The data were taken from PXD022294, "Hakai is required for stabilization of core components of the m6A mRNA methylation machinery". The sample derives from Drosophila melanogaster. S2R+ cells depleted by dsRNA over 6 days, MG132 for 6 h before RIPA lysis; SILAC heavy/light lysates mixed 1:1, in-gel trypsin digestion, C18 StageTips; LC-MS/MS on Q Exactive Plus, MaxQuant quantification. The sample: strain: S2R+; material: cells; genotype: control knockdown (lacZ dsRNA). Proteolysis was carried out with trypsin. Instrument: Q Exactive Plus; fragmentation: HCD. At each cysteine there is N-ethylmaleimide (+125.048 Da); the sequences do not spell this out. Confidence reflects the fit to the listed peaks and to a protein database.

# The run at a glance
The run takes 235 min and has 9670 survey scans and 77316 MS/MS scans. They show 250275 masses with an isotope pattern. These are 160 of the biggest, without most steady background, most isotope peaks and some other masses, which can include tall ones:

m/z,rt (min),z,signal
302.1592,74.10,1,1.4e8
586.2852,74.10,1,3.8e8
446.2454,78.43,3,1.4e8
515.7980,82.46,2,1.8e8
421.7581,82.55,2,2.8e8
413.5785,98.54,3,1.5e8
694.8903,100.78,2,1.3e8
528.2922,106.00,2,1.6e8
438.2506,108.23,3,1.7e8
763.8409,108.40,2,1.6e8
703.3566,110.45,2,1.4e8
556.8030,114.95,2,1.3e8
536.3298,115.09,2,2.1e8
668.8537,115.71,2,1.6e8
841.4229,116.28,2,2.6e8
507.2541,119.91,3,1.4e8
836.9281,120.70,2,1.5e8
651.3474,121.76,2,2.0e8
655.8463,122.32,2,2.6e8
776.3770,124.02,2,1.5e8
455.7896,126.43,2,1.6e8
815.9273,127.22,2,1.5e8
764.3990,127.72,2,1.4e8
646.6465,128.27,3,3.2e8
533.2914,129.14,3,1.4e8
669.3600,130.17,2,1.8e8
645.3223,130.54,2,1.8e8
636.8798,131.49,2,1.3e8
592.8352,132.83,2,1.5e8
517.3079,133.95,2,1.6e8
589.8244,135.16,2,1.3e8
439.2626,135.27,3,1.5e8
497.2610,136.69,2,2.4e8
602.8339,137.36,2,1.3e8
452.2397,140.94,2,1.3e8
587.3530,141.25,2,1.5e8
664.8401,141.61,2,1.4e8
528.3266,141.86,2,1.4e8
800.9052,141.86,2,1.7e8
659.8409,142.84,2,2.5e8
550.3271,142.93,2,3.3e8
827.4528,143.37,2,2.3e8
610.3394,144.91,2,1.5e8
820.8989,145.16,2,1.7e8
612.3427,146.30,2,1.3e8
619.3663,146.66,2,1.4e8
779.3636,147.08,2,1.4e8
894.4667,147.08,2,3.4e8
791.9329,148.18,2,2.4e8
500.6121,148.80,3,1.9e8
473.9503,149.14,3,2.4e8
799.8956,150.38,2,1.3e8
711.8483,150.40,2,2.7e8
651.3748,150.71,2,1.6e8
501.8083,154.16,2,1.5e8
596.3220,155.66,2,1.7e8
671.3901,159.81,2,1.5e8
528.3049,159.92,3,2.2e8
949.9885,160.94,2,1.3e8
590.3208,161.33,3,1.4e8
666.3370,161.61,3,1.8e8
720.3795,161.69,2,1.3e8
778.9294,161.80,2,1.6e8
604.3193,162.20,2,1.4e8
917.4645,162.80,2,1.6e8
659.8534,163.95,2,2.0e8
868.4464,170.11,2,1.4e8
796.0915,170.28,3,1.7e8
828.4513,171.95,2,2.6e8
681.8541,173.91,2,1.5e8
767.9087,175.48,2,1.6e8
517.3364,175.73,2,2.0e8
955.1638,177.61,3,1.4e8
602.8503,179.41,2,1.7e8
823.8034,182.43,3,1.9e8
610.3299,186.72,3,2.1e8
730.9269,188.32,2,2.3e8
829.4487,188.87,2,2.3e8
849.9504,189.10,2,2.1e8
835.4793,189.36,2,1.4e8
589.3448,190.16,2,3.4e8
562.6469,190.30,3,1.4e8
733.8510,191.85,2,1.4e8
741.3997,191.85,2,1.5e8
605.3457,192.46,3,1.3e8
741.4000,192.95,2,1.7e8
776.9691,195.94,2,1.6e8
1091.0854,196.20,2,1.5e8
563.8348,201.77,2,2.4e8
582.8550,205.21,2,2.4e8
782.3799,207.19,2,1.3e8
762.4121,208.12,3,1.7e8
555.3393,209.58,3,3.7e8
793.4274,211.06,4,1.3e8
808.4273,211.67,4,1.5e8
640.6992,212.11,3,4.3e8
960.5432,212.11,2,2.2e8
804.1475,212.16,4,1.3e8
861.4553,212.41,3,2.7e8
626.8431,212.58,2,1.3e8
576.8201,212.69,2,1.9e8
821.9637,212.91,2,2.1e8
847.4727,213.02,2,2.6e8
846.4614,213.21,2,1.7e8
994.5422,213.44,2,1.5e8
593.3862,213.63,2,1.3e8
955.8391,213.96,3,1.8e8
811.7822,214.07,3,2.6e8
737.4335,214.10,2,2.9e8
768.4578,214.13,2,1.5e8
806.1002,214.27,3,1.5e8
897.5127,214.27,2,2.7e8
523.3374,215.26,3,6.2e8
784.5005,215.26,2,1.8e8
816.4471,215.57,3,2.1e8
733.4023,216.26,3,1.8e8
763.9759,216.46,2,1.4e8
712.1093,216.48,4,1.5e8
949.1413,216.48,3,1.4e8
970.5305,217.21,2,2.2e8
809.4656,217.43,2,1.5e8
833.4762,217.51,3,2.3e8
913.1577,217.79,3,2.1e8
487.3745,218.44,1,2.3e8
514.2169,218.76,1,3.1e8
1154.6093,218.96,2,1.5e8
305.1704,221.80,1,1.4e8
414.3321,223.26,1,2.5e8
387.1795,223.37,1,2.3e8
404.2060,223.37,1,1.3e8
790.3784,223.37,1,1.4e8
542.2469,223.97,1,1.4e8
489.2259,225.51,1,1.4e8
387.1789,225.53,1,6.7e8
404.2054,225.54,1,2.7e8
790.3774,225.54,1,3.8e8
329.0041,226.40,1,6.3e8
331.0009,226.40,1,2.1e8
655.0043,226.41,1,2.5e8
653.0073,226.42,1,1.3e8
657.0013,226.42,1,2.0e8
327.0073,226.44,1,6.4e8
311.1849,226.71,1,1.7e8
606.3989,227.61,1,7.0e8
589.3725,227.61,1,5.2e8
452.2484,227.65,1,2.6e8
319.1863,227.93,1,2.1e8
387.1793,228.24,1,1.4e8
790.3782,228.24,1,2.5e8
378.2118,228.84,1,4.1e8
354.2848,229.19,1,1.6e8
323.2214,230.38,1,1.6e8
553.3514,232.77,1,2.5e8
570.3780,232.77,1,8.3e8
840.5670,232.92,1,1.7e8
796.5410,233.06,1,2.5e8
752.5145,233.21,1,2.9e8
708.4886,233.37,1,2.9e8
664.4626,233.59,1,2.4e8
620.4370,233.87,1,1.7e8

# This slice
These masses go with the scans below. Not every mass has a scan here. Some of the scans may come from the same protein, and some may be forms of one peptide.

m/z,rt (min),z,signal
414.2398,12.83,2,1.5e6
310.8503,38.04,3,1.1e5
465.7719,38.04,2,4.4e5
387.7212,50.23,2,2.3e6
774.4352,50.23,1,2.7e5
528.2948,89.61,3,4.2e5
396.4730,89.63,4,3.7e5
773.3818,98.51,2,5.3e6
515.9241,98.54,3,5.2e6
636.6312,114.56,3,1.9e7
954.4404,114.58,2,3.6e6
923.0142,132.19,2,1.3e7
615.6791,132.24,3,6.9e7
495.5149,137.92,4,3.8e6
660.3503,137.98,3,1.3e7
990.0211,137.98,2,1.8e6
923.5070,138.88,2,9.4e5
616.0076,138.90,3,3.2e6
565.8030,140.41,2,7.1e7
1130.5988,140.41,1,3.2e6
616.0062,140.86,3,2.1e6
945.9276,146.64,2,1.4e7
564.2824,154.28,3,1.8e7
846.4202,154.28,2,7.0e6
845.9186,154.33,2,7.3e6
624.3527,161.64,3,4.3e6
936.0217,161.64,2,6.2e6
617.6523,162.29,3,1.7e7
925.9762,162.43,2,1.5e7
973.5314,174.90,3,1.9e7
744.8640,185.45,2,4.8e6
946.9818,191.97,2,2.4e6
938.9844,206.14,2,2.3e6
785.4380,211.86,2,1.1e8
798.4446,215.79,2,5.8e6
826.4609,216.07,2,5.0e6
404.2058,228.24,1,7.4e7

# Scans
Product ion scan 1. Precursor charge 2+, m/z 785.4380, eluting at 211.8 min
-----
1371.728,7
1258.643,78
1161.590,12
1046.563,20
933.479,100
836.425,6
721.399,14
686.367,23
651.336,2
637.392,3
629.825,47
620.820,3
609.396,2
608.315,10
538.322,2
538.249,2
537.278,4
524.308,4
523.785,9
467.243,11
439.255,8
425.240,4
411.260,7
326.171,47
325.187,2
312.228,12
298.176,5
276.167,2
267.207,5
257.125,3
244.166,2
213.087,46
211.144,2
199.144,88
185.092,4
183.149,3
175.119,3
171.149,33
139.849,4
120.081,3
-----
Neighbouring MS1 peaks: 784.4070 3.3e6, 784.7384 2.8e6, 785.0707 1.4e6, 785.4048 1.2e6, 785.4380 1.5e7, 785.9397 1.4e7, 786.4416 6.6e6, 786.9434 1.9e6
Plausible peptides:
1. VVLPDLPDIANFTR, probability 0.99
From: TEP1-F (Tep4, M9PDR0)
Interpreted peaks:
mz,ion
175.119,y1 +R
276.167,y2 +T
537.278,y4 +NF
608.315,y5 +A
721.399,y6 +I
836.425,y7 +D
933.479,y8 +P
467.243,y8++
1046.563,y9 +L
523.785,y9++
1161.590,y10 +D
1258.643,y11 +P
629.825,y11++
1371.728,y12 +L
686.367,y12++
199.144,b2 +VV
312.228,b3 +L
524.308,b5 +PD
637.392,b6 +L
620.820,y11-H2O++
171.149,a2
609.396,a6
183.149,internal-LP-CO
185.092,internal-PD-CO
211.144,internal-LP
213.087,internal-PD
326.171,internal-LPD
425.240,internal-VLPD
439.255,internal-LPDL
538.249,internal-PDLPD
651.336,internal-PDLPDI
120.081,immonium F

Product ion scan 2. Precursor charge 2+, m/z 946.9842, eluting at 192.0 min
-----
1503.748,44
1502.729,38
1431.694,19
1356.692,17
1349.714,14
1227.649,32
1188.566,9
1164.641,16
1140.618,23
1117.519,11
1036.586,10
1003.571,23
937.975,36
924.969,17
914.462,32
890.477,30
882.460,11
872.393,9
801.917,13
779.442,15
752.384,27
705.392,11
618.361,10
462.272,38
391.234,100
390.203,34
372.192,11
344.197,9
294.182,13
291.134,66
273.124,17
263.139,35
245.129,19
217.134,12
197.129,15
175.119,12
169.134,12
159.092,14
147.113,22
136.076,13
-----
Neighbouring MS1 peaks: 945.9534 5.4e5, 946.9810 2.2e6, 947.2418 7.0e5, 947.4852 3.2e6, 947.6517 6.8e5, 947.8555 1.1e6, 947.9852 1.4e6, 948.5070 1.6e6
Plausible peptides:
1. [+42.0106]-TFVFESHLNASGVAPFK, probability 0.70
2. another sequence or form, probability 0.30
From: TEP1-F (Tep4, M9PDR0), if the peptide is right
Interpreted peaks:
mz,ion
147.113,y1 +K
294.182,y2 +F
391.234,y3 +P
462.272,y4 +A
618.361,y6 +GV
705.392,y7 +S
890.477,y9 +NA
1140.618,y11 +HL
1227.649,y12 +S
1356.692,y13 +E
1503.748,y14 +F
752.384,y14++
801.917,y15++ +V
291.134,b2 +[+42.0106]-TF
390.203,b3 +V
1188.566,b10
1431.694,b13 +SGV
1502.729,b14 +A
273.124,b2-H2O
372.192,b3-H2O
872.393,b7-H2O
263.139,a2
937.975,precursor-H2O++
217.134,internal-PF-CO
245.129,internal-PF

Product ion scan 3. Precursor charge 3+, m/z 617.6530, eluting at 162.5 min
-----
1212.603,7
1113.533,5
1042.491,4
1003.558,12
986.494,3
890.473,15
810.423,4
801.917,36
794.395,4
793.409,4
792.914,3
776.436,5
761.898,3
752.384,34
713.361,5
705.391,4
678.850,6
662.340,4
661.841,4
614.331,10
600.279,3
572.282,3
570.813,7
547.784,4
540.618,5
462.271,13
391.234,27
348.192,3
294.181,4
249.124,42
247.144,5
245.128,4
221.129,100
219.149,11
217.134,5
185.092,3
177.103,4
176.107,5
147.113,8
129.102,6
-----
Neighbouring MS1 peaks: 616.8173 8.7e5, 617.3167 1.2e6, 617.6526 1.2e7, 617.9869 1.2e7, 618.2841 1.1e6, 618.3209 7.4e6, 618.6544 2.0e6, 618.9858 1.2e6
Plausible peptides:
1. TFVFESHLNASGVAPFK, probability 0.99
From: TEP1-F (Tep4, M9PDR0)
Interpreted peaks:
mz,ion
147.113,y1 +K
294.181,y2 +F
391.234,y3 +P
462.271,y4 +A
705.391,y7 +SGV
776.436,y8 +A
890.473,y9 +N
1003.558,y10 +L
570.813,y11++ +H
614.331,y12++ +S
678.850,y13++ +E
752.384,y14++ +F
801.917,y15++ +V
249.124,b2 +TF
348.192,b3 +V
129.102,y1-H2O
792.914,y15-H2O++
793.409,y15-NH3++
221.129,a2
217.134,internal-PF-CO
219.149,internal-FV-CO
245.128,internal-PF
247.144,internal-FV

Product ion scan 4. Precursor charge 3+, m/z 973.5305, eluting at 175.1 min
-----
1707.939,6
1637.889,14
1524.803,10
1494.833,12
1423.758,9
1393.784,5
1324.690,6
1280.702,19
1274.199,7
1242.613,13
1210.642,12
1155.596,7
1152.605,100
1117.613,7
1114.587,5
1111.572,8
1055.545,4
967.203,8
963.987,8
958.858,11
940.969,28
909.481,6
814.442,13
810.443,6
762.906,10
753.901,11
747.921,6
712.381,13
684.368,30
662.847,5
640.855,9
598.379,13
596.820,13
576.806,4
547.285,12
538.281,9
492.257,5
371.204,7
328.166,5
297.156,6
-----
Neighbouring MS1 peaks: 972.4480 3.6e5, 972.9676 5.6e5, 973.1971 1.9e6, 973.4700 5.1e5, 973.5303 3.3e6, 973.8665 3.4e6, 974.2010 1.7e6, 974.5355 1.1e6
Plausible peptides:
1. RVDLAEPQTTVNVTIKPTFLTTPYGR with an M+1 precursor, probability 0.99
From: TEP1-F (Tep4, M9PDR0)
Interpreted peaks:
mz,ion
492.257,y4
297.156,y5++ +T
1055.545,y9
1152.605,y10 +P
576.806,y10++
1280.702,y11 +K
640.855,y11++
1393.784,y12 +I
1494.833,y13 +T
747.921,y13++
1707.939,y15 +NV
1117.613,y20++
1274.199,y23++ +LAE
371.204,b3 +RVD
684.368,b6 +LAE
909.481,b8 +PQ
1111.572,b10 +TT
1210.642,b11 +V
1324.690,b12 +N
662.847,b12++
1423.758,b13 +V
712.381,b13++
1524.803,b14 +T
762.906,b14++
1637.889,b15 +I
547.285,b10-H2O++
596.820,b11-H2O++
753.901,b14-H2O++
810.443,b15-H2O++
967.203,precursor-H2O+++

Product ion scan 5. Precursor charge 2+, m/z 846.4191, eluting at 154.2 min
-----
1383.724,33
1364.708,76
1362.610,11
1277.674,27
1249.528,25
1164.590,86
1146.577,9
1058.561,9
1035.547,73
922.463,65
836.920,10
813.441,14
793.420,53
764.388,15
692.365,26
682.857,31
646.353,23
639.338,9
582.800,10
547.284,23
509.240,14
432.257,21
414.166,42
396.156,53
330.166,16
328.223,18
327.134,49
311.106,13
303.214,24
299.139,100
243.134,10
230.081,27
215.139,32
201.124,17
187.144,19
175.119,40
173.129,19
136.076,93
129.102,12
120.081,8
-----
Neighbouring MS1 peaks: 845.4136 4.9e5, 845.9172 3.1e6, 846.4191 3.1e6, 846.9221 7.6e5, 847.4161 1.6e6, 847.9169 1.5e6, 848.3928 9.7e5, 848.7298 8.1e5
Plausible peptides:
1. YYSIELEFVDEKR with an M+1 precursor, probability 0.99
From: TEP1-F (Tep4, M9PDR0)
Interpreted peaks:
mz,ion
175.119,y1 +R
303.214,y2 +K
432.257,y3 +E
547.284,y4 +D
646.353,y5 +V
793.420,y6 +F
922.463,y7 +E
1035.547,y8 +L
1164.590,y9 +E
582.800,y9++
1277.674,y10 +I
639.338,y10++
1364.708,y11 +S
682.857,y11++
764.388,y12++ +Y
327.134,b2 +YY
414.166,b3 +S
1146.577,y9-H2O
396.156,b3-H2O
509.240,b4-H2O
299.139,a2
836.920,precursor-H2O++
173.129,internal-SI-CO
201.124,internal-SI
215.139,internal-IE-CO
243.134,internal-IE
330.166,internal-SIE
120.081,immonium F
136.076,immonium Y

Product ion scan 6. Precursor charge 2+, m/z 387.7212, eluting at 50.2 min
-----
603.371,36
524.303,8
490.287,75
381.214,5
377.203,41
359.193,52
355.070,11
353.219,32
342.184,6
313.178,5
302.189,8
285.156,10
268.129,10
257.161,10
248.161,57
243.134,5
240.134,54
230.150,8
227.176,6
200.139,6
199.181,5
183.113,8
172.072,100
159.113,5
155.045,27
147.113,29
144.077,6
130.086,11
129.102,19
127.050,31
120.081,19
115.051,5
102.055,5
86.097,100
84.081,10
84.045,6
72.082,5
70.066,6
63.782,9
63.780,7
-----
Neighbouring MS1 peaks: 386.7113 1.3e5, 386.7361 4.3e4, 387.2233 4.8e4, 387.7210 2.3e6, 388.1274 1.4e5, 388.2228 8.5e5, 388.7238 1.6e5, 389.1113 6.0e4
Plausible peptides:
1. GNILETK, probability 0.85
2. another sequence or form, probability 0.15
From: TEP1-F (Tep4, M9PDR0)
Interpreted peaks:
mz,ion
147.113,y1 +K
248.161,y2 +T
377.203,y3 +E
490.287,y4 +L
603.371,y5 +I
302.189,y5++
172.072,b2 +GN
285.156,b3 +I
129.102,y1-H2O
130.086,y1-NH3
230.150,y2-H2O
359.193,y3-H2O
155.045,b2-NH3
268.129,b3-NH3
381.214,b4-NH3
144.077,a2
257.161,a3
199.181,internal-IL-CO
227.176,internal-IL
243.134,internal-LE
84.045,immonium E-H2O
84.081,immonium K-NH3
86.097,immonium L/I
102.055,immonium E

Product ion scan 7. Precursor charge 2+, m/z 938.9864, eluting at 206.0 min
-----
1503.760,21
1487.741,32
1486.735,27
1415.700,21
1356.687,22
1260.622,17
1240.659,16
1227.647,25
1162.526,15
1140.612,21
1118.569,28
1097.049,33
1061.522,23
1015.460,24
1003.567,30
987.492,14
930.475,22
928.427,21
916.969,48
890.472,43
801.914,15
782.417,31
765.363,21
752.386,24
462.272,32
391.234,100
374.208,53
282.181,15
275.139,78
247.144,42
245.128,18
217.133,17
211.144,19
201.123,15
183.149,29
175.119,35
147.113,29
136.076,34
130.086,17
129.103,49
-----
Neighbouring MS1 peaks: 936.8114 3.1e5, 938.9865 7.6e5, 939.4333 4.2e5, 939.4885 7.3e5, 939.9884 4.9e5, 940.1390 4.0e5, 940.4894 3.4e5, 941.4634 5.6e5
Compared with scan 3, this peptide measures about 26.02 Da heavier. Recurring here: that scan's y1, y3, y4, y9, y10, y14++ and y15++. Shifted by that mass: scan 3's b2 to 275.139, b3 to 374.208.
Plausible peptides:
1. [+26.0157]-TFVFESHLNASGVAPFK, probability 0.70
2. another sequence or form, probability 0.30
From: TEP1-F (Tep4, M9PDR0), if the peptide is right
Interpreted peaks:
mz,ion
147.113,y1 +K
391.234,y3 +PF
462.272,y4 +A
890.472,y9
1003.567,y10 +L
1140.612,y11 +H
1227.647,y12 +S
1356.687,y13 +E
1503.760,y14 +F
752.386,y14++
801.914,y15++ +V
275.139,b2 +[+26.0157]-TF
374.208,b3 +V
987.492,b8
1415.700,b13
1486.735,b14 +A
129.103,y1-H2O
130.086,y1-NH3
247.144,a2
930.475,precursor-NH3++
217.133,internal-PF-CO
245.128,internal-PF
1487.741,b14 iso1

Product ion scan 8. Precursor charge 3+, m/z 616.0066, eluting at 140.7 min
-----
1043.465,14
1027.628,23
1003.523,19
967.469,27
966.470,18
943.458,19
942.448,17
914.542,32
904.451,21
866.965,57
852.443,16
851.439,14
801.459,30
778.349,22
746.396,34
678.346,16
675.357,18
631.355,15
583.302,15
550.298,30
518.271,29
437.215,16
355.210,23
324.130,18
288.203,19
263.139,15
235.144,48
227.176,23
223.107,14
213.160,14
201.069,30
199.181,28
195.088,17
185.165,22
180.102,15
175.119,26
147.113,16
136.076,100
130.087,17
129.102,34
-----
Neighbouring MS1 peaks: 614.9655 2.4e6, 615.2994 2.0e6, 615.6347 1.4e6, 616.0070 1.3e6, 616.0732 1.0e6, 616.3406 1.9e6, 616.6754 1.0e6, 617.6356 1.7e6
Plausible peptides:
1. IGQEYQ[+0.9840]VILNSSRPLK, probability 0.50
2. IGQ[+0.9840]EYQVILNSSRPLK, probability 0.35
3. another sequence or form, probability 0.15
These differ only in where the modification sits.
From: TEP1-F (Tep4, M9PDR0)
Interpreted peaks (first sequence):
mz,ion
147.113,y1 +K
801.459,y7
914.542,y8 +L
1027.628,y9 +I
866.965,y15++
129.102,y1-H2O
130.087,y1-NH3
136.076,immonium Y

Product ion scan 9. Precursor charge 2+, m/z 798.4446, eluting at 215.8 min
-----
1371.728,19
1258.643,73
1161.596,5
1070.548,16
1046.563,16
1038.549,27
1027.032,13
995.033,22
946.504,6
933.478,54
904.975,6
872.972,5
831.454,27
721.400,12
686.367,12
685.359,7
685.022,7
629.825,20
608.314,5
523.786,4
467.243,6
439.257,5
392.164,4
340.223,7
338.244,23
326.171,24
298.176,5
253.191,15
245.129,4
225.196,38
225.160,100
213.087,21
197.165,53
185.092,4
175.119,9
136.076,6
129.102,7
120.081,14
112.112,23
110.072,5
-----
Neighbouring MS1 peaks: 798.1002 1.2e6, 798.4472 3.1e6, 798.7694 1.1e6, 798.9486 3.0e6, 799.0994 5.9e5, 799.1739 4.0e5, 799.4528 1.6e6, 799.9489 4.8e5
Compared with scan 1, the neutral mass is about 26.01 Da heavier. Recurring here: that scan's y8++, y9, y9++, y10, y11, y11++, y12 and y12++. Moved by the same mass: scan 1's b2 to 225.160, b3 to 338.244.
Plausible peptides:
1. [+26.0157]-VVLPDLPDIANFTR, probability 0.70
2. another sequence or form, probability 0.30
From: TEP1-F (Tep4, M9PDR0), if the peptide is right
Interpreted peaks:
mz,ion
175.119,y1 +R
608.314,y5
721.400,y6 +I
933.478,y8 +PD
467.243,y8++
1046.563,y9 +L
523.786,y9++
1161.596,y10 +D
1258.643,y11 +P
629.825,y11++
1371.728,y12 +L
686.367,y12++
225.160,b2 +[+26.0157]-VV
338.244,b3 +L
197.165,a2
185.092,internal-PD-CO
213.087,internal-PD
326.171,internal-LPD
439.257,internal-LPDL
120.081,immonium F

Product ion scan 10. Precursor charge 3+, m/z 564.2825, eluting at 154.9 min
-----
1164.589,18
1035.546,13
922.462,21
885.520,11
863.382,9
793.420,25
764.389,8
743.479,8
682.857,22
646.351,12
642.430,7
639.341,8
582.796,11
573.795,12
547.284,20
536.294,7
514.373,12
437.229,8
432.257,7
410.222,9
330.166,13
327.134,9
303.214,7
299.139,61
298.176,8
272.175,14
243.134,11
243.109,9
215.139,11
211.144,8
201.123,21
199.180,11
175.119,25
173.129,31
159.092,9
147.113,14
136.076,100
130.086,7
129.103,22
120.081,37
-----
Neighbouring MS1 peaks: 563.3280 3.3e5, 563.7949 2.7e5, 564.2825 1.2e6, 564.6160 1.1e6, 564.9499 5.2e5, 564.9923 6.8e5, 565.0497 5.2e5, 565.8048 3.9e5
Plausible peptides:
1. YYSIELEFVDEKR, probability 0.99
From: TEP1-F (Tep4, M9PDR0)
Interpreted peaks:
mz,ion
175.119,y1 +R
303.214,y2 +K
432.257,y3 +E
547.284,y4 +D
646.351,y5 +V
793.420,y6 +F
922.462,y7 +E
1035.546,y8 +L
1164.589,y9 +E
582.796,y9++
639.341,y10++ +I
682.857,y11++ +S
764.389,y12++ +Y
327.134,b2 +YY
573.795,y9-H2O++
299.139,a2
173.129,internal-SI-CO
201.123,internal-SI
215.139,internal-IE-CO
243.134,internal-IE
330.166,internal-SIE
120.081,immonium F
136.076,immonium Y

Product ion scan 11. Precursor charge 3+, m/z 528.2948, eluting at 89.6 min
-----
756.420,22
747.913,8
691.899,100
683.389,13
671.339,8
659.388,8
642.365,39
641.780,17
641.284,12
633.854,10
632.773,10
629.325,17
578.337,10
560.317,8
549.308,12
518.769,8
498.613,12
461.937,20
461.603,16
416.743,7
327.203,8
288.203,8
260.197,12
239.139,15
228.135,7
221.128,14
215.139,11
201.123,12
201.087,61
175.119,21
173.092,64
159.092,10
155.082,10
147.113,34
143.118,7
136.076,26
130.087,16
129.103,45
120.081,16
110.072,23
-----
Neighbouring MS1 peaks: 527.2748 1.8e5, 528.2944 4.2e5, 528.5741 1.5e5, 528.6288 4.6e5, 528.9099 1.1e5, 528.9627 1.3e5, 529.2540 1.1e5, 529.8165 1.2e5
Plausible peptides:
1. AEVQRPKDVWNLK, probability 0.99
From: TEP1-F (Tep4, M9PDR0)
Interpreted peaks:
mz,ion
147.113,y1 +K
260.197,y2 +L
560.317,y4 +WN
659.388,y5 +V
578.337,y9++
642.365,y10++ +Q
691.899,y11++ +V
461.603,y11+++
756.420,y12++ +E
201.087,b2 +AE
129.103,y1-H2O
130.087,y1-NH3
633.854,y10-NH3++
683.389,y11-NH3++
747.913,y12-NH3++
173.092,a2
228.135,internal-VQ
159.092,immonium W
461.937,y11+++ iso1

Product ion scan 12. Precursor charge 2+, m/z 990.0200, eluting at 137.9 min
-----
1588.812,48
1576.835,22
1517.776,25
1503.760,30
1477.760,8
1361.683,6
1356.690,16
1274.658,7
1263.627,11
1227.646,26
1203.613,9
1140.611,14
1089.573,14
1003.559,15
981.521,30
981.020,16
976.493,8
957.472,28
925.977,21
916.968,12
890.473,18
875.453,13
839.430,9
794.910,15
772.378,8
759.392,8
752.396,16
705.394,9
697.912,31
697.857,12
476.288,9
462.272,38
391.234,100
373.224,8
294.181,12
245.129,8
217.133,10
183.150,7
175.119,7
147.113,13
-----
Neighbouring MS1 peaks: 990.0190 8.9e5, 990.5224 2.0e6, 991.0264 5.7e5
Against scan 3, this peptide measures about 128.09 Da heavier. The peaks in common include scan 3's y1, y2, y3, y4, y7, y9 and y10. Shifted by that mass: scan 3's b3 to 476.288 (b4 here).
Plausible peptides:
1. KTFVFESHLNASGVAPFK, probability 0.99
From: TEP1-F (Tep4, M9PDR0)
Interpreted peaks:
mz,ion
147.113,y1 +K
294.181,y2 +F
391.234,y3 +P
462.272,y4 +A
705.394,y7 +SGV
890.473,y9 +NA
1003.559,y10 +L
1140.611,y11 +H
1227.646,y12 +S
1356.690,y13 +E
1503.760,y14 +F
875.453,y16++ +FV
925.977,y17++ +T
476.288,b4
752.396,b6 +FE
839.430,b7 +S
976.493,b8 +H
1089.573,b9 +L
1203.613,b10 +N
1274.658,b11 +A
1361.683,b12 +S
1517.776,b14 +GV
759.392,b14++
1588.812,b15 +A
794.910,b15++
916.968,b17++ +PF
373.224,y3-H2O
981.020,precursor-H2O++
217.133,internal-PF-CO
245.129,internal-PF
981.521,precursor-H2O++ iso1

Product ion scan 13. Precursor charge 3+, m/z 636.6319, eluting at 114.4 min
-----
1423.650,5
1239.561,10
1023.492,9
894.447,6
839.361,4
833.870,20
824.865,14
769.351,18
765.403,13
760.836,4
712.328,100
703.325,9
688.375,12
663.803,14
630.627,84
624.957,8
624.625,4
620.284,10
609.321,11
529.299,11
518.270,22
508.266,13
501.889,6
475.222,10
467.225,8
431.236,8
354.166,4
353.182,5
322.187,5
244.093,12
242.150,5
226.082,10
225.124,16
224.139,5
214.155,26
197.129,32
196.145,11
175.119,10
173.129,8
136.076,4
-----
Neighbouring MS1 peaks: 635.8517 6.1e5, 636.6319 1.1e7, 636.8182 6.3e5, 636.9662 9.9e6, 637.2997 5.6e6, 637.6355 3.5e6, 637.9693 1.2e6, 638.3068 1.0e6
Plausible peptides:
1. QIENPSSEEEKEWFR, probability 0.99
From: TEP1-F (Tep4, M9PDR0)
Interpreted peaks:
mz,ion
175.119,y1 +R
322.187,y2 +F
508.266,y3 +W
765.403,y5 +KE
894.447,y6 +E
1023.492,y7 +E
1239.561,y9 +SE
620.284,y9++
663.803,y10++ +S
1423.650,y11 +P
712.328,y11++
769.351,y12++ +N
833.870,y13++ +E
242.150,b2 +QI
703.325,y11-H2O++
760.836,y12-NH3++
824.865,y13-H2O++
224.139,b2-H2O
225.124,b2-NH3
353.182,b3-H2O
354.166,b3-NH3
467.225,b4-H2O
214.155,a2
630.627,precursor-H2O+++
226.082,internal-EN-H2O
244.093,internal-EN

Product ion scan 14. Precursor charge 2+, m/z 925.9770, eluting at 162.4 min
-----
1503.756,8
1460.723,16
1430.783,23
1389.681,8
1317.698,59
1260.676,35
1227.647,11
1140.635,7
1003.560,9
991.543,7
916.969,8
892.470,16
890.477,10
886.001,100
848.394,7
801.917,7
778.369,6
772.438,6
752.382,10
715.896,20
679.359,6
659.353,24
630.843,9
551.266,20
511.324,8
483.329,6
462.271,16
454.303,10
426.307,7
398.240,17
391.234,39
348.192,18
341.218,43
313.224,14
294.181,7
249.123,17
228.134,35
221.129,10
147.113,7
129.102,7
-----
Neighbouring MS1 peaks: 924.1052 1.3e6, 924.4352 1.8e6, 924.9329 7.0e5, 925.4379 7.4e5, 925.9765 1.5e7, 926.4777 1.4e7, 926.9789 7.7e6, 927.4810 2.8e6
The same neutral mass as scan 3, in a different charge state and at about the same time. Recurring here: scan 3's y1, y2, y3, y4, y9, y10, y14++ and y15++.
Plausible peptides:
1. TFVFESHLNASGVAPFK, probability 0.99
From: TEP1-F (Tep4, M9PDR0)
Interpreted peaks:
mz,ion
147.113,y1 +K
294.181,y2 +F
391.234,y3 +P
462.271,y4 +A
890.477,y9
1003.560,y10 +L
1227.647,y12 +SH
1503.756,y14 +FE
752.382,y14++
801.917,y15++ +V
249.123,b2 +TF
348.192,b3 +V
848.394,b7
1389.681,b13
1460.723,b14 +A
129.102,y1-H2O
221.129,a2
916.969,precursor-H2O++
228.134,internal-GVA

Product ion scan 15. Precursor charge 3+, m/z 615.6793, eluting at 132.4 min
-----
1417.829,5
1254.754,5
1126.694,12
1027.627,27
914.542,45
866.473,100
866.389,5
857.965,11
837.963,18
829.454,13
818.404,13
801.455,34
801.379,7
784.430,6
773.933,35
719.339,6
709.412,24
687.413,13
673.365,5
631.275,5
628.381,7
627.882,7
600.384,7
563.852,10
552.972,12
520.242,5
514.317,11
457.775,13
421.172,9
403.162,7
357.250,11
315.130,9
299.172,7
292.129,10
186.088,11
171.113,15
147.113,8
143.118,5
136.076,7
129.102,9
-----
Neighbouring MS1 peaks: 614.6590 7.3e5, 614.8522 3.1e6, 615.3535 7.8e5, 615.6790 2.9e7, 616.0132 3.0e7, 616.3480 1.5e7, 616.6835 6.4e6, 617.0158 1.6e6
Plausible peptides:
1. IGQEYQVILNSSRPLK, probability 0.99
From: TEP1-F (Tep4, M9PDR0)
Interpreted peaks:
mz,ion
147.113,y1 +K
357.250,y3 +PL
600.384,y5 +SR
687.413,y6 +S
801.455,y7 +N
914.542,y8 +L
457.775,y8++
1027.627,y9 +I
514.317,y9++
1126.694,y10 +V
563.852,y10++
1254.754,y11 +Q
627.882,y11++
1417.829,y12 +Y
709.412,y12++
773.933,y13++ +E
837.963,y14++ +Q
866.473,y15++ +G
171.113,b2 +IG
299.172,b3 +Q
719.339,b6 +EYQ
818.404,b7 +V
129.102,y1-H2O
784.430,y7-NH3
829.454,y14-NH3++
857.965,y15-NH3++
801.379,b7-NH3
143.118,a2
186.088,internal-GQ
292.129,internal-YQ
315.130,internal-GQE
403.162,internal-QEY-H2O
421.172,internal-QEY
520.242,internal-EYQV
136.076,immonium Y
628.381,y11++ iso1

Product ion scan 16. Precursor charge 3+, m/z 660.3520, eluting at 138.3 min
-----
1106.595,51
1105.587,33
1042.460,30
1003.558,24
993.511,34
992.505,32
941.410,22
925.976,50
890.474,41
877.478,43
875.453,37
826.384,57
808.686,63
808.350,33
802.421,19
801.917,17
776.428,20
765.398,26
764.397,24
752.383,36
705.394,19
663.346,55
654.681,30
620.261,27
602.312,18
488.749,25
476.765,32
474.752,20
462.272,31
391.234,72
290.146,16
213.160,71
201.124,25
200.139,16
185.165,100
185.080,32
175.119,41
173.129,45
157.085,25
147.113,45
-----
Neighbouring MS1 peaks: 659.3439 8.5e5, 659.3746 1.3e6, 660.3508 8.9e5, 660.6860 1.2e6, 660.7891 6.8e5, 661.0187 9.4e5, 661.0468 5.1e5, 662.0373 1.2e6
Same neutral mass as scan 12, in a different charge state and at about the same time. Recurring here: that scan's y1, y3, y4, y7, y9, y10, y16++ and y17++.
Plausible peptides:
1. KTFVFESHLNASGVAPFK, probability 0.99
From: TEP1-F (Tep4, M9PDR0)
Interpreted peaks:
mz,ion
147.113,y1 +K
391.234,y3 +PF
462.272,y4 +A
705.394,y7 +SGV
776.428,y8 +A
890.474,y9 +N
1003.558,y10 +L
801.917,y15++
875.453,y16++ +F
925.976,y17++ +T
488.749,b8++
602.312,b10++ +LN
654.681,precursor-NH3+++
802.421,y15++ iso1
Likely interfering peptide: VILDLTPNYAAK, charge 2, m/z 659.37; its peaks: b2 213.160, y6 663.346, y7 764.397, y8 877.478, y9 992.505, y10 1105.587

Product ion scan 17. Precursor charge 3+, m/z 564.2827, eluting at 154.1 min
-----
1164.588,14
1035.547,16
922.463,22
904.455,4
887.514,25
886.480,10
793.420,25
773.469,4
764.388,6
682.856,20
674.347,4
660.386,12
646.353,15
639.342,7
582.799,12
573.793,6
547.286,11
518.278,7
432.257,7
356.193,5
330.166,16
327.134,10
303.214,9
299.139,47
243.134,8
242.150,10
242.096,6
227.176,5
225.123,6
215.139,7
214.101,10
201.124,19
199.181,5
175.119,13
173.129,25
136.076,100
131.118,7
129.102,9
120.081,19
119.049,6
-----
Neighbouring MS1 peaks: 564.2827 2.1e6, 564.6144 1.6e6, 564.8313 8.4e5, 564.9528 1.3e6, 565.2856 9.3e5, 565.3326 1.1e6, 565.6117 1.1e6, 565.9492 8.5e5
The same precursor as scan 10. Recurring here: scan 10's y6, y7, y8, y9, y9++, y10++, y11++ and y12++.
Plausible peptides:
1. YYSIELEFVDEKR, probability 0.99
From: TEP1-F (Tep4, M9PDR0)
Interpreted peaks:
mz,ion
175.119,y1 +R
303.214,y2 +K
432.257,y3 +E
547.286,y4 +D
646.353,y5 +V
793.420,y6 +F
922.463,y7 +E
1035.547,y8 +L
518.278,y8++
1164.588,y9 +E
582.799,y9++
639.342,y10++ +I
682.856,y11++ +S
764.388,y12++ +Y
327.134,b2 +YY
904.455,y7-H2O
573.793,y9-H2O++
674.347,y11-NH3++
299.139,a2
173.129,internal-SI-CO
201.124,internal-SI
215.139,internal-IE-CO
225.123,internal-IE-H2O
243.134,internal-IE
330.166,internal-SIE
120.081,immonium F
136.076,immonium Y

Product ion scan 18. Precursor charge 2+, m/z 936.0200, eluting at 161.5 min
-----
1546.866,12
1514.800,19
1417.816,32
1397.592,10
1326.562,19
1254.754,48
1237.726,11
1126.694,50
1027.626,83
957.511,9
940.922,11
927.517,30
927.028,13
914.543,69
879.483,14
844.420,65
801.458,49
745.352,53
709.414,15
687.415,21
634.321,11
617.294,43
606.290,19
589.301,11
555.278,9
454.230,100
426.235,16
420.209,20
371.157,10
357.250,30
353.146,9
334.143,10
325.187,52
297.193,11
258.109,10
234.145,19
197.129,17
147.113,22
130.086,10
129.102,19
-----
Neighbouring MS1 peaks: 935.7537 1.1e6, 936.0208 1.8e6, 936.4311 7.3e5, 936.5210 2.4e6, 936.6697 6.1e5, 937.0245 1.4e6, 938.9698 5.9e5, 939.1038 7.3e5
Relative to scan 15, the neutral mass is about 26.01 Da heavier. The peaks in common include that scan's y6, y7, y8, y9, y10, y11, y12 and y12++. Moved by the same mass: that scan's b2 to 197.129, b3 to 325.187, b6 to 745.352, b7 to 844.420.
Plausible peptides:
1. [+26.0157]-IGQEYQVILNSSRPLK, probability 0.85
2. another sequence or form, probability 0.15
From: TEP1-F (Tep4, M9PDR0)
Interpreted peaks:
mz,ion
147.113,y1 +K
357.250,y3 +PL
687.415,y6 +SSR
801.458,y7 +N
914.543,y8 +L
1027.626,y9 +I
1126.694,y10 +V
1254.754,y11 +Q
1417.816,y12 +Y
709.414,y12++
1546.866,y13 +E
197.129,b2 +[+26.0157]-IG
325.187,b3 +Q
454.230,b4 +E
617.294,b5 +Y
745.352,b6 +Q
844.420,b7 +V
957.511,b8 +I
1514.800,b13
129.102,y1-H2O
130.086,y1-NH3
1237.726,y11-NH3
297.193,a3
426.235,a4
589.301,a5
927.517,precursor-NH3++
258.109,internal-QE

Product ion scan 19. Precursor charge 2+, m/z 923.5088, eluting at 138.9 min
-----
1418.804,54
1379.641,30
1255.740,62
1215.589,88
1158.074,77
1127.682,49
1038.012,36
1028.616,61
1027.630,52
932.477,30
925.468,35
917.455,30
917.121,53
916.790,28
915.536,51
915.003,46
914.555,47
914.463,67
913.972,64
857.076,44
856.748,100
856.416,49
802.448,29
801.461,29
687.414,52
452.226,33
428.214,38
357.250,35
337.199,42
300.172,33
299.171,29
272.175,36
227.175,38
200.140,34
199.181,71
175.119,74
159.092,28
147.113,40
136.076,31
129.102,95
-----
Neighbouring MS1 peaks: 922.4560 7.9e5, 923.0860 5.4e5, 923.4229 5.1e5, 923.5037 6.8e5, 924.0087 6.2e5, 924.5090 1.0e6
Against scan 15, this peptide measures about 0.99 Da heavier. Recurring here: that scan's b3, y1, y3 and y6. Shifted by that mass: scan 15's y7 to 802.448, y8 to 915.536, y9 to 1028.616, y10 to 1127.682, y11 to 1255.740.
Plausible peptides:
1. IGQEYQVILN[+0.9840]SSRPLK, probability 0.80
2. another sequence or form, probability 0.20
From: TEP1-F (Tep4, M9PDR0), if the peptide is right
Interpreted peaks:
mz,ion
147.113,y1 +K
357.250,y3 +PL
687.414,y6 +SSR
802.448,y7 +N[+0.9840]
915.536,y8 +L
1028.616,y9 +I
1127.682,y10 +V
1255.740,y11 +Q
1418.804,y12 +Y
299.171,b3 +IGQ
428.214,b4 +E
129.102,y1-H2O
914.463,b8-NH3
915.003,precursor-NH3++
136.076,immonium Y

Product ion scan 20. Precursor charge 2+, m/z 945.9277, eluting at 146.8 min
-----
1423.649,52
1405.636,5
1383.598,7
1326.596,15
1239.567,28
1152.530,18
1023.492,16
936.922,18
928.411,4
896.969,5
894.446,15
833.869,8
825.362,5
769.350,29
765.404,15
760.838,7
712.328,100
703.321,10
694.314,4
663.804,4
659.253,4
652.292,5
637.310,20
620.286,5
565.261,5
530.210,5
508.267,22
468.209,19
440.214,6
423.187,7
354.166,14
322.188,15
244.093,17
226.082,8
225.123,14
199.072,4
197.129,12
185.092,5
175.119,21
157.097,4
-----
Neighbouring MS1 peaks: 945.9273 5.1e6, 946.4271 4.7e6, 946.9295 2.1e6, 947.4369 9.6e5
Compared with scan 13, this peptide measures about 17.03 Da lighter. Recurring here: that scan's y7, y9, y9++, y10++, y11, y11++, y12++ and y13++. Shifted by that mass: scan 13's b2 to 225.123.
Plausible peptides:
1. [-17.0265]-QIENPSSEEEKEWFR, probability 0.99
From: TEP1-F (Tep4, M9PDR0)
Interpreted peaks:
mz,ion
175.119,y1 +R
322.188,y2 +F
508.267,y3 +W
637.310,y4 +E
765.404,y5 +K
894.446,y6 +E
1023.492,y7 +E
1152.530,y8 +E
1239.567,y9 +S
620.286,y9++
1326.596,y10 +S
663.804,y10++
1423.649,y11 +P
712.328,y11++
769.350,y12++ +N
833.869,y13++ +E
225.123,b2 +[-17.0265]-QI
354.166,b3 +E
468.209,b4 +N
565.261,b5 +P
652.292,b6 +S
1383.598,b12
1405.636,y11-H2O
703.321,y11-H2O++
760.838,y12-NH3++
825.362,y13-NH3++
197.129,a2
440.214,a4
936.922,precursor-H2O++
157.097,internal-PS-CO
185.092,internal-PS
226.082,internal-EN-H2O
244.093,internal-EN
530.210,internal-PSSEE
659.253,internal-PSSEEE

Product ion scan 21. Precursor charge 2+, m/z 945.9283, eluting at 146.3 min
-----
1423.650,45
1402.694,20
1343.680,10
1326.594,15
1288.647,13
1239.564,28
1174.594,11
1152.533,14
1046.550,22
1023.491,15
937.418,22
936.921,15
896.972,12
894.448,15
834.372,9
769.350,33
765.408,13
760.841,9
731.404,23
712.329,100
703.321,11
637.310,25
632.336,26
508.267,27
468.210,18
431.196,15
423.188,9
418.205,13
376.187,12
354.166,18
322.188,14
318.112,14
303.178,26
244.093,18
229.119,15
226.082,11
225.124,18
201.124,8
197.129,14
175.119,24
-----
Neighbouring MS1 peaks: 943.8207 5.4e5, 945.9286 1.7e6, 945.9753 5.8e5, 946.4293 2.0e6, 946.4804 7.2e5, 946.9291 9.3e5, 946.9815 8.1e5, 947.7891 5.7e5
Same precursor as scan 20 and at about the same time. The peaks in common include scan 20's y6, y7, y8, y9, y10, y11, y11++ and y12++.
Plausible peptides:
1. [-17.0265]-QIENPSSEEEKEWFR, probability 0.99
From: TEP1-F (Tep4, M9PDR0)
Interpreted peaks:
mz,ion
175.119,y1 +R
322.188,y2 +F
508.267,y3 +W
637.310,y4 +E
765.408,y5 +K
894.448,y6 +E
1023.491,y7 +E
1152.533,y8 +E
1239.564,y9 +S
1326.594,y10 +S
1423.650,y11 +P
712.329,y11++
769.350,y12++ +N
225.124,b2 +[-17.0265]-QI
354.166,b3 +E
468.210,b4 +N
703.321,y11-H2O++
760.841,y12-NH3++
197.129,a2
936.921,precursor-H2O++
937.418,precursor-NH3++
226.082,internal-EN-H2O
244.093,internal-EN

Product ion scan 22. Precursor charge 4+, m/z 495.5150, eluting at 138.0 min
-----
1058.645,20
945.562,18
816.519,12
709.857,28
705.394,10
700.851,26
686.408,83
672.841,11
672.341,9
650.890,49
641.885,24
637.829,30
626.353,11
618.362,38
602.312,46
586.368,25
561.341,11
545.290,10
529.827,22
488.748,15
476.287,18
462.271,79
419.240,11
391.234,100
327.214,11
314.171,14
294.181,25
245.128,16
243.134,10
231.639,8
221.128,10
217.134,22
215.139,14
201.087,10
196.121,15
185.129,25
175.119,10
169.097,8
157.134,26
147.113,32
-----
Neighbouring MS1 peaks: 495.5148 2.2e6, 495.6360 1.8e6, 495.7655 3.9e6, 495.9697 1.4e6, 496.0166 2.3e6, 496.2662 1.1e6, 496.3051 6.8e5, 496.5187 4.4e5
Same neutral mass as scan 16, in a different charge state and at about the same time. The peaks in common include scan 16's b8++, b10++, y1, y3, y4 and y7.
Plausible peptides:
1. KTFVFESHLNASGVAPFK, probability 0.99
From: TEP1-F (Tep4, M9PDR0)
Interpreted peaks:
mz,ion
147.113,y1 +K
294.181,y2 +F
391.234,y3 +P
196.121,y3++
462.271,y4 +A
231.639,y4++
561.341,y5 +V
618.362,y6 +G
705.394,y7 +S
476.287,b4
488.748,b8++
545.290,b9++ +L
602.312,b10++ +N
637.829,b11++ +A
709.857,b13++ +SG
672.341,b12-H2O++
700.851,b13-H2O++
169.097,internal-AP
217.134,internal-PF-CO
245.128,internal-PF
672.841,b12-H2O++ iso1

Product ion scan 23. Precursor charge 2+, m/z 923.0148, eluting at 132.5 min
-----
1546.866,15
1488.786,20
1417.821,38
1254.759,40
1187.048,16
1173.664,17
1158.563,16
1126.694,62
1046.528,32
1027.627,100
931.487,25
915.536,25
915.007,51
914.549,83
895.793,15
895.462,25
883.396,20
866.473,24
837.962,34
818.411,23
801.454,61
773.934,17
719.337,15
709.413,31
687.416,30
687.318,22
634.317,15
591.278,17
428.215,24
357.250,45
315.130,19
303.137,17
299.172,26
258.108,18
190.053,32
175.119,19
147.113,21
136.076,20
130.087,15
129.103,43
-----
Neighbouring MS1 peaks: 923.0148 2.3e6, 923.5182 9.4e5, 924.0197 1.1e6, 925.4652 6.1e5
The same neutral mass as scan 15, at another charge and at about the same time. Shared peaks include that scan's y9, y10, y11, y12, y12++, y13++, y14++ and y15++.
Plausible peptides:
1. IGQEYQVILNSSRPLK, probability 0.99
From: TEP1-F (Tep4, M9PDR0)
Interpreted peaks:
mz,ion
147.113,y1 +K
357.250,y3 +PL
687.416,y6 +SSR
801.454,y7 +N
914.549,y8 +L
1027.627,y9 +I
1126.694,y10 +V
1254.759,y11 +Q
1417.821,y12 +Y
709.413,y12++
1546.866,y13 +E
773.934,y13++
837.962,y14++ +Q
866.473,y15++ +G
299.172,b3 +IGQ
428.215,b4 +E
591.278,b5 +Y
719.337,b6 +Q
818.411,b7 +V
931.487,b8 +I
1488.786,b13
129.103,y1-H2O
130.087,y1-NH3
258.108,internal-QE
315.130,internal-GQE
136.076,immonium Y

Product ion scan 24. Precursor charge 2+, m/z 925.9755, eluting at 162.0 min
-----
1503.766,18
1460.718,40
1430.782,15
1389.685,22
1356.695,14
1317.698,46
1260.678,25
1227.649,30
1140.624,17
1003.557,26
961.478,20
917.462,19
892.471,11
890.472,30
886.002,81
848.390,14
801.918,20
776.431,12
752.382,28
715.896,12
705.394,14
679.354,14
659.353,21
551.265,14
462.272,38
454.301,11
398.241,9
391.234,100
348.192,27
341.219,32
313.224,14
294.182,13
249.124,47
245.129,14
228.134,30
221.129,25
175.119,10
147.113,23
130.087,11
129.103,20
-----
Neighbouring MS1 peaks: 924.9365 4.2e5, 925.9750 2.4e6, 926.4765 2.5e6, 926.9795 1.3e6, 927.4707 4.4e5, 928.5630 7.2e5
The same neutral mass as scan 3, at another charge and at about the same time. The peaks in common include that scan's y3, y4, y7, y8, y9, y10, y14++ and y15++.
Plausible peptides:
1. TFVFESHLNASGVAPFK, probability 0.99
From: TEP1-F (Tep4, M9PDR0)
Interpreted peaks:
mz,ion
147.113,y1 +K
294.182,y2 +F
391.234,y3 +P
462.272,y4 +A
705.394,y7 +SGV
776.431,y8 +A
890.472,y9 +N
1003.557,y10 +L
1140.624,y11 +H
1227.649,y12 +S
1356.695,y13 +E
1503.766,y14 +F
752.382,y14++
801.918,y15++ +V
249.124,b2 +TF
348.192,b3 +V
848.390,b7
961.478,b8 +L
1389.685,b13
1460.718,b14 +A
129.103,y1-H2O
130.087,y1-NH3
221.129,a2
917.462,precursor-NH3++
228.134,internal-LN
245.129,internal-PF

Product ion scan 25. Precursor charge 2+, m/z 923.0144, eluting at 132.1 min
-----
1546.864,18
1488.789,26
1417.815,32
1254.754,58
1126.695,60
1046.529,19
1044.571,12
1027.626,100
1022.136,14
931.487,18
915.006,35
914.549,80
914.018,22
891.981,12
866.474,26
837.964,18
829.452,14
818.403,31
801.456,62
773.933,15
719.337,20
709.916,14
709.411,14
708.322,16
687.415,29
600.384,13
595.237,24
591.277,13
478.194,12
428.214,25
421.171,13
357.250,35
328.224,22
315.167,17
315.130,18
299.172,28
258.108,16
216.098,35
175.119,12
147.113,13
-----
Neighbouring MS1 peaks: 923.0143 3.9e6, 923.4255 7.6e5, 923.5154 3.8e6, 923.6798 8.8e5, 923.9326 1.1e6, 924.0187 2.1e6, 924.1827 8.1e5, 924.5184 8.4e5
The same precursor as scan 23 and at about the same time. The peaks in common include scan 23's y10, y11, y12, y12++, y13, y13++, y14++ and y15++.
Plausible peptides:
1. IGQEYQVILNSSRPLK, probability 0.99
From: TEP1-F (Tep4, M9PDR0)
Interpreted peaks:
mz,ion
147.113,y1 +K
357.250,y3 +PL
600.384,y5 +SR
687.415,y6 +S
801.456,y7 +N
914.549,y8 +L
1027.626,y9 +I
1126.695,y10 +V
1254.754,y11 +Q
1417.815,y12 +Y
709.411,y12++
1546.864,y13 +E
773.933,y13++
837.964,y14++ +Q
866.474,y15++ +G
299.172,b3 +IGQ
428.214,b4 +E
591.277,b5 +Y
719.337,b6 +Q
818.403,b7 +V
931.487,b8 +I
1044.571,b9 +L
1488.789,b13
829.452,y14-NH3++
914.018,precursor-H2O++
258.108,internal-QE
315.130,internal-GQE
315.167,internal-LNS
421.171,internal-QEY
478.194,internal-GQEY
709.916,y12++ iso1

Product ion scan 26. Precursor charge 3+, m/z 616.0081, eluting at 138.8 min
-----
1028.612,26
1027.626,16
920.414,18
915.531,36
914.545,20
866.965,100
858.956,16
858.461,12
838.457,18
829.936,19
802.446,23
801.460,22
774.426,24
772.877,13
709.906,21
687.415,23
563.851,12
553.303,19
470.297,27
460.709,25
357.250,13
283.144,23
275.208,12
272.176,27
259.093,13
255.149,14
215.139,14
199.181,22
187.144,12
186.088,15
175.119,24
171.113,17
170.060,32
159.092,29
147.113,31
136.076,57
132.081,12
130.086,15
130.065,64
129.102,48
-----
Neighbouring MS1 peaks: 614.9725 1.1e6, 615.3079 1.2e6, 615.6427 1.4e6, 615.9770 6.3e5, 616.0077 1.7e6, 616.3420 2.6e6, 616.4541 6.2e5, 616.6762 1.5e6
Relative to scan 15, the neutral mass is about 0.99 Da heavier. Recurring here: scan 15's b2, y1, y3, y6, y7, y8, y9 and y10++. Shifted by that mass, divided by the ion's charge: scan 15's y12++ to 709.906, y13++ to 774.426, y14++ to 838.457, y15++ to 866.965.
Plausible peptides:
1. IGQEYQ[+0.9840]VILNSSRPLK, probability 0.80
2. IGQEYQVILN[+0.9840]SSRPLK, probability 0.15
These differ only in where the modification sits.
From: TEP1-F (Tep4, M9PDR0)
Interpreted peaks (first sequence):
mz,ion
147.113,y1 +K
357.250,y3 +PL
687.415,y6 +SSR
801.460,y7 +N
914.545,y8 +L
1027.626,y9 +I
563.851,y10++ +V
709.906,y12++ +YQ[+0.9840]
774.426,y13++ +E
838.457,y14++ +Q
866.965,y15++ +G
171.113,b2 +IG
129.102,y1-H2O
130.086,y1-NH3
829.936,y14-NH3++
858.461,y15-NH3++
186.088,internal-GQ
136.076,immonium Y
858.956,y15-NH3++ iso1

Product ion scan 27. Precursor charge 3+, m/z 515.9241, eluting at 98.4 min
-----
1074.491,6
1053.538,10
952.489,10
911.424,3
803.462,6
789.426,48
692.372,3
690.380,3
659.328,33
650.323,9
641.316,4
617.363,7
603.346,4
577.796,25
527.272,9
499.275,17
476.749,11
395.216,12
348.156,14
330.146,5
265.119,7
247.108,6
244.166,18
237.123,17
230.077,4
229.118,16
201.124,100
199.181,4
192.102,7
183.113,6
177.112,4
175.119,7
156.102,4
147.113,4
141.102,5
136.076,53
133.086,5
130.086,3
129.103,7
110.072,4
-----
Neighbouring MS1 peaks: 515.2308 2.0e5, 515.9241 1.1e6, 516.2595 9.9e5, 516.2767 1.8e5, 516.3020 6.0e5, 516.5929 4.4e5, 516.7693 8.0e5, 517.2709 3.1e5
Plausible peptides:
1. DLYTTYPYREPK, probability 0.99
From: TEP1-F (Tep4, M9PDR0)
Interpreted peaks:
mz,ion
147.113,y1 +K
244.166,y2 +P
692.372,y5 +YRE
789.426,y6 +P
395.216,y6++
952.489,y7 +Y
476.749,y7++
1053.538,y8 +T
527.272,y8++
577.796,y9++ +T
659.328,y10++ +Y
229.118,b2 +DL
129.103,y1-H2O
130.086,y1-NH3
650.323,y10-H2O++
201.124,a2
237.123,internal-YT-CO
247.108,internal-YT-H2O
265.119,internal-YT
136.076,immonium Y

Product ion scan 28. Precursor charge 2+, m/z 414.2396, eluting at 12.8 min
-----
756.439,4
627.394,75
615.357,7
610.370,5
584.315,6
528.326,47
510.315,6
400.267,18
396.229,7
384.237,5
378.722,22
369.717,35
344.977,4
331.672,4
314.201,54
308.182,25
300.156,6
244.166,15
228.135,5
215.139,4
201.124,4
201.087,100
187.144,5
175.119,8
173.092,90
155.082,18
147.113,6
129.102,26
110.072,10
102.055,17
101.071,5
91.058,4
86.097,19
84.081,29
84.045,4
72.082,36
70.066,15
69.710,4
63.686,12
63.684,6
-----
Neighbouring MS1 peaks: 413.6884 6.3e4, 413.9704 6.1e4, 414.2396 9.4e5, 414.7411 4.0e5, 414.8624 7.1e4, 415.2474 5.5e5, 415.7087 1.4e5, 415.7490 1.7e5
Against scan 11, the neutral mass is about 755.40 Da lighter. Recurring here: scan 11's b2 and y1. Shifted by that mass, divided by the ion's charge: scan 11's y11++ to 314.201 (y5++ here), y12++ to 378.722 (y6++ here).
Plausible peptides:
1. AEVQRPK, probability 0.99
From: TEP1-F (Tep4, M9PDR0)
Interpreted peaks:
mz,ion
147.113,y1 +K
244.166,y2 +P
400.267,y3 +R
528.326,y4 +Q
627.394,y5 +V
314.201,y5++
756.439,y6 +E
378.722,y6++
201.087,b2 +AE
300.156,b3 +V
584.315,b5 +QR
129.102,y1-H2O
510.315,y4-H2O
610.370,y5-NH3
369.717,y6-H2O++
173.092,a2
228.135,internal-VQ
384.237,internal-VQR
70.066,immonium P
72.082,immonium V
84.045,immonium E-H2O
84.081,immonium K-NH3
101.071,immonium Q
102.055,immonium E

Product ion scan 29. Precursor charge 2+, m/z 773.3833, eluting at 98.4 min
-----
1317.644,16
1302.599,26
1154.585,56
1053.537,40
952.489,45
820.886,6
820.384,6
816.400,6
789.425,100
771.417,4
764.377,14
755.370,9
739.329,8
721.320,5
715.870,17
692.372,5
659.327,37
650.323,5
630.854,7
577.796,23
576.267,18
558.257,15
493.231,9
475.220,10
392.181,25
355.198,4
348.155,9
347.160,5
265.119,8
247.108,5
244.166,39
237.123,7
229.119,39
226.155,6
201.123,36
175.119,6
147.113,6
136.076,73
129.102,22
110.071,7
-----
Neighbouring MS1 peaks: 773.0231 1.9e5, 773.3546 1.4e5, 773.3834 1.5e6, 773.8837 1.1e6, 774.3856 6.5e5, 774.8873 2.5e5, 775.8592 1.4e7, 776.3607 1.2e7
Same neutral mass as scan 27, at another charge and at about the same time. Shared peaks include scan 27's y1, y2, y5, y6, y7, y8, y9++ and y10++.
Plausible peptides:
1. DLYTTYPYREPK, probability 0.99
From: TEP1-F (Tep4, M9PDR0)
Interpreted peaks:
mz,ion
147.113,y1 +K
244.166,y2 +P
692.372,y5 +YRE
789.425,y6 +P
952.489,y7 +Y
1053.537,y8 +T
1154.585,y9 +T
577.796,y9++
1317.644,y10 +Y
659.327,y10++
715.870,y11++ +L
229.119,b2 +DL
392.181,b3 +Y
493.231,b4 +T
1302.599,b10
129.102,y1-H2O
226.155,y2-H2O
355.198,y3-H2O
771.417,y6-H2O
650.323,y10-H2O++
475.220,b4-H2O
576.267,b5-H2O
739.329,b6-H2O
201.123,a2
764.377,precursor-H2O++
237.123,internal-YT-CO
247.108,internal-YT-H2O
265.119,internal-YT
136.076,immonium Y

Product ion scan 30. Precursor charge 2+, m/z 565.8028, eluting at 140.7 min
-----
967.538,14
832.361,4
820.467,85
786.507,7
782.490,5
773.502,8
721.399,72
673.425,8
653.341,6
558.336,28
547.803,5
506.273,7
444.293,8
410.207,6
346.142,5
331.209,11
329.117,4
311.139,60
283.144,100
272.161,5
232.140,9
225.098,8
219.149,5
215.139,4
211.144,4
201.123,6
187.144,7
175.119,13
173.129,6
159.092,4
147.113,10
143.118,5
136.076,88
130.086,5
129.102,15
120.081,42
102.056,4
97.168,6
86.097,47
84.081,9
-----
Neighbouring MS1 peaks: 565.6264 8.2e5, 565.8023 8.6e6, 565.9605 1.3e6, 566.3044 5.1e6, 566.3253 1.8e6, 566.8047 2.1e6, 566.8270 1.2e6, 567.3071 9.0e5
Plausible peptides:
1. YFVYNIVGR, probability 0.99
From: TEP1-F (Tep4, M9PDR0)
Interpreted peaks:
mz,ion
175.119,y1 +R
232.140,y2 +G
331.209,y3 +V
444.293,y4 +I
558.336,y5 +N
721.399,y6 +Y
820.467,y7 +V
967.538,y8 +F
311.139,b2 +YF
410.207,b3 +V
283.144,a2
86.097,immonium L/I
120.081,immonium F
136.076,immonium Y

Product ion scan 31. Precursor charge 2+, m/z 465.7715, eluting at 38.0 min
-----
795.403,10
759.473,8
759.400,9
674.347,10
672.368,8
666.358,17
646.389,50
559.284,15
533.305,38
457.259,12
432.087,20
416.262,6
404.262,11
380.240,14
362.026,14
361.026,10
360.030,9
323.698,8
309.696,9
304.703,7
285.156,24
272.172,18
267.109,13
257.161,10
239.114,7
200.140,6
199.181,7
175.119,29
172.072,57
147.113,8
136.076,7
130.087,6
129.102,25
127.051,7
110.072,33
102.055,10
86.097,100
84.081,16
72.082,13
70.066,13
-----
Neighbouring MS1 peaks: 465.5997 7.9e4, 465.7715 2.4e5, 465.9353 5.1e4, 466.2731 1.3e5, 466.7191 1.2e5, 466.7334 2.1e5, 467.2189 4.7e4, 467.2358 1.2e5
Compared with scan 6, this peptide measures about 156.10 Da heavier. Shared peaks include that scan's b2 and b3. Moved by the same mass, divided by the ion's charge: that scan's y2 to 404.262 (y3 here), y3 to 533.305 (y4 here), y4 to 646.389 (y5 here), y5 to 759.473 (y6 here), y5++ to 380.240 (y6++ here).
Plausible peptides:
1. GNILETKR, probability 0.99
From: TEP1-F (Tep4, M9PDR0)
Interpreted peaks:
mz,ion
175.119,y1 +R
404.262,y3 +TK
533.305,y4 +E
646.389,y5 +L
323.698,y5++
759.473,y6 +I
380.240,y6++
172.072,b2 +GN
285.156,b3 +I
257.161,a3
457.259,precursor-NH3++
84.081,immonium K-NH3
86.097,immonium L/I
102.055,immonium E

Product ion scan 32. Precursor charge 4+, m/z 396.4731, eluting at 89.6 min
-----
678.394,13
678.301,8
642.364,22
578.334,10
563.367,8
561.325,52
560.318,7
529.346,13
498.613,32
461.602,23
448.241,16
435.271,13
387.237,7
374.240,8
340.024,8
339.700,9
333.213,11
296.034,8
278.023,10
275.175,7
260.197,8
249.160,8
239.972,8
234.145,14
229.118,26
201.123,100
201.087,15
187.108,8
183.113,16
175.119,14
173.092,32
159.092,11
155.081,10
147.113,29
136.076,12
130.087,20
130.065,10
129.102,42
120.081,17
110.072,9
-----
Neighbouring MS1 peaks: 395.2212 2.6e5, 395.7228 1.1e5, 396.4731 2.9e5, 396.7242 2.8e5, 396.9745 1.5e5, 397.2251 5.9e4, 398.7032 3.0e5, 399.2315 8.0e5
The same neutral mass as scan 11, at another charge and at about the same time. Recurring here: that scan's b2, y1, y2, y4, y9++, y10++ and y11+++.
Plausible peptides:
1. AEVQRPKDVWNLK, probability 0.99
From: TEP1-F (Tep4, M9PDR0)
Interpreted peaks:
mz,ion
147.113,y1 +K
260.197,y2 +L
374.240,y3 +N
560.318,y4 +W
578.334,y9++
642.364,y10++ +Q
461.602,y11+++ +V
201.087,b2 +AE
129.102,y1-H2O
130.087,y1-NH3
173.092,a2
159.092,immonium W

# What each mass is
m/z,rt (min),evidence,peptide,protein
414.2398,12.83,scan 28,AEVQRPK,Tep4
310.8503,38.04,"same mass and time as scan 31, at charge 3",GNILETKR,Tep4
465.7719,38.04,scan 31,GNILETKR,Tep4
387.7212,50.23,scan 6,GNILETK,Tep4
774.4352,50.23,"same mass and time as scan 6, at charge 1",GNILETK,Tep4
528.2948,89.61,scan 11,AEVQRPKDVWNLK,Tep4
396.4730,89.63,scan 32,AEVQRPKDVWNLK,Tep4
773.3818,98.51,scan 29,DLYTTYPYREPK,Tep4
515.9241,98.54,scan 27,DLYTTYPYREPK,Tep4
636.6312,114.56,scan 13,QIENPSSEEEKEWFR,Tep4
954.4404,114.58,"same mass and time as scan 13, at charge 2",QIENPSSEEEKEWFR,Tep4
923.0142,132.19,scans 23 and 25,IGQEYQVILNSSRPLK,Tep4
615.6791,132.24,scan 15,IGQEYQVILNSSRPLK,Tep4
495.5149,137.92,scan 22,KTFVFESHLNASGVAPFK,Tep4
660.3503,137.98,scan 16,KTFVFESHLNASGVAPFK,Tep4
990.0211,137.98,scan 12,KTFVFESHLNASGVAPFK,Tep4
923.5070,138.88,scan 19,IGQEYQVILN[+0.9840]SSRPLK (uncertain),"Tep4, if the peptide is right"
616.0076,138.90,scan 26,IGQEYQ[+0.9840]VILNSSRPLK (site uncertain),Tep4
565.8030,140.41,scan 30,YFVYNIVGR,Tep4
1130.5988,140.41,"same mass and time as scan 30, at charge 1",YFVYNIVGR,Tep4
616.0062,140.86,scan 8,IGQEYQ[+0.9840]VILNSSRPLK (site uncertain),Tep4
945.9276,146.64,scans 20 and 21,[-17.0265]-QIENPSSEEEKEWFR,Tep4
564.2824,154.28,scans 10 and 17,YYSIELEFVDEKR,Tep4
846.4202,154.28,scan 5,YYSIELEFVDEKR with an M+1 precursor,Tep4
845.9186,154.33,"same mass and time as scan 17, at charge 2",YYSIELEFVDEKR,Tep4
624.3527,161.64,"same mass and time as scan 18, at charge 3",[+26.0157]-IGQEYQVILNSSRPLK,Tep4
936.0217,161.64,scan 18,[+26.0157]-IGQEYQVILNSSRPLK,Tep4
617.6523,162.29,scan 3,TFVFESHLNASGVAPFK,Tep4
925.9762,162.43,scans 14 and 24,TFVFESHLNASGVAPFK,Tep4
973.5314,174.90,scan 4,RVDLAEPQTTVNVTIKPTFLTTPYGR with an M+1 precursor,Tep4
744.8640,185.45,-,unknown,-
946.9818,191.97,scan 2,[+42.0106]-TFVFESHLNASGVAPFK (uncertain),"Tep4, if the peptide is right"
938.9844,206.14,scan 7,[+26.0157]-TFVFESHLNASGVAPFK (uncertain),"Tep4, if the peptide is right"
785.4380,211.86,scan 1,VVLPDLPDIANFTR,Tep4
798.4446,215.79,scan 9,[+26.0157]-VVLPDLPDIANFTR (uncertain),"Tep4, if the peptide is right"
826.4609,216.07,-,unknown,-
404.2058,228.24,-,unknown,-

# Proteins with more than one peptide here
- Scans 1, 3, 4, 5, 6, 8, 10, 11, 12, 13, 14, 15, 16, 17, 18, 20, 21, 22, 23, 24, 25, 26, 27, 28, 29, 30, 31 and 32: 13 peptides of TEP1-F (Tep4, M9PDR0). These scans cover residues 445-587 of its 1498 residues. Scans 2, 7, 9 and 19 may belong here too.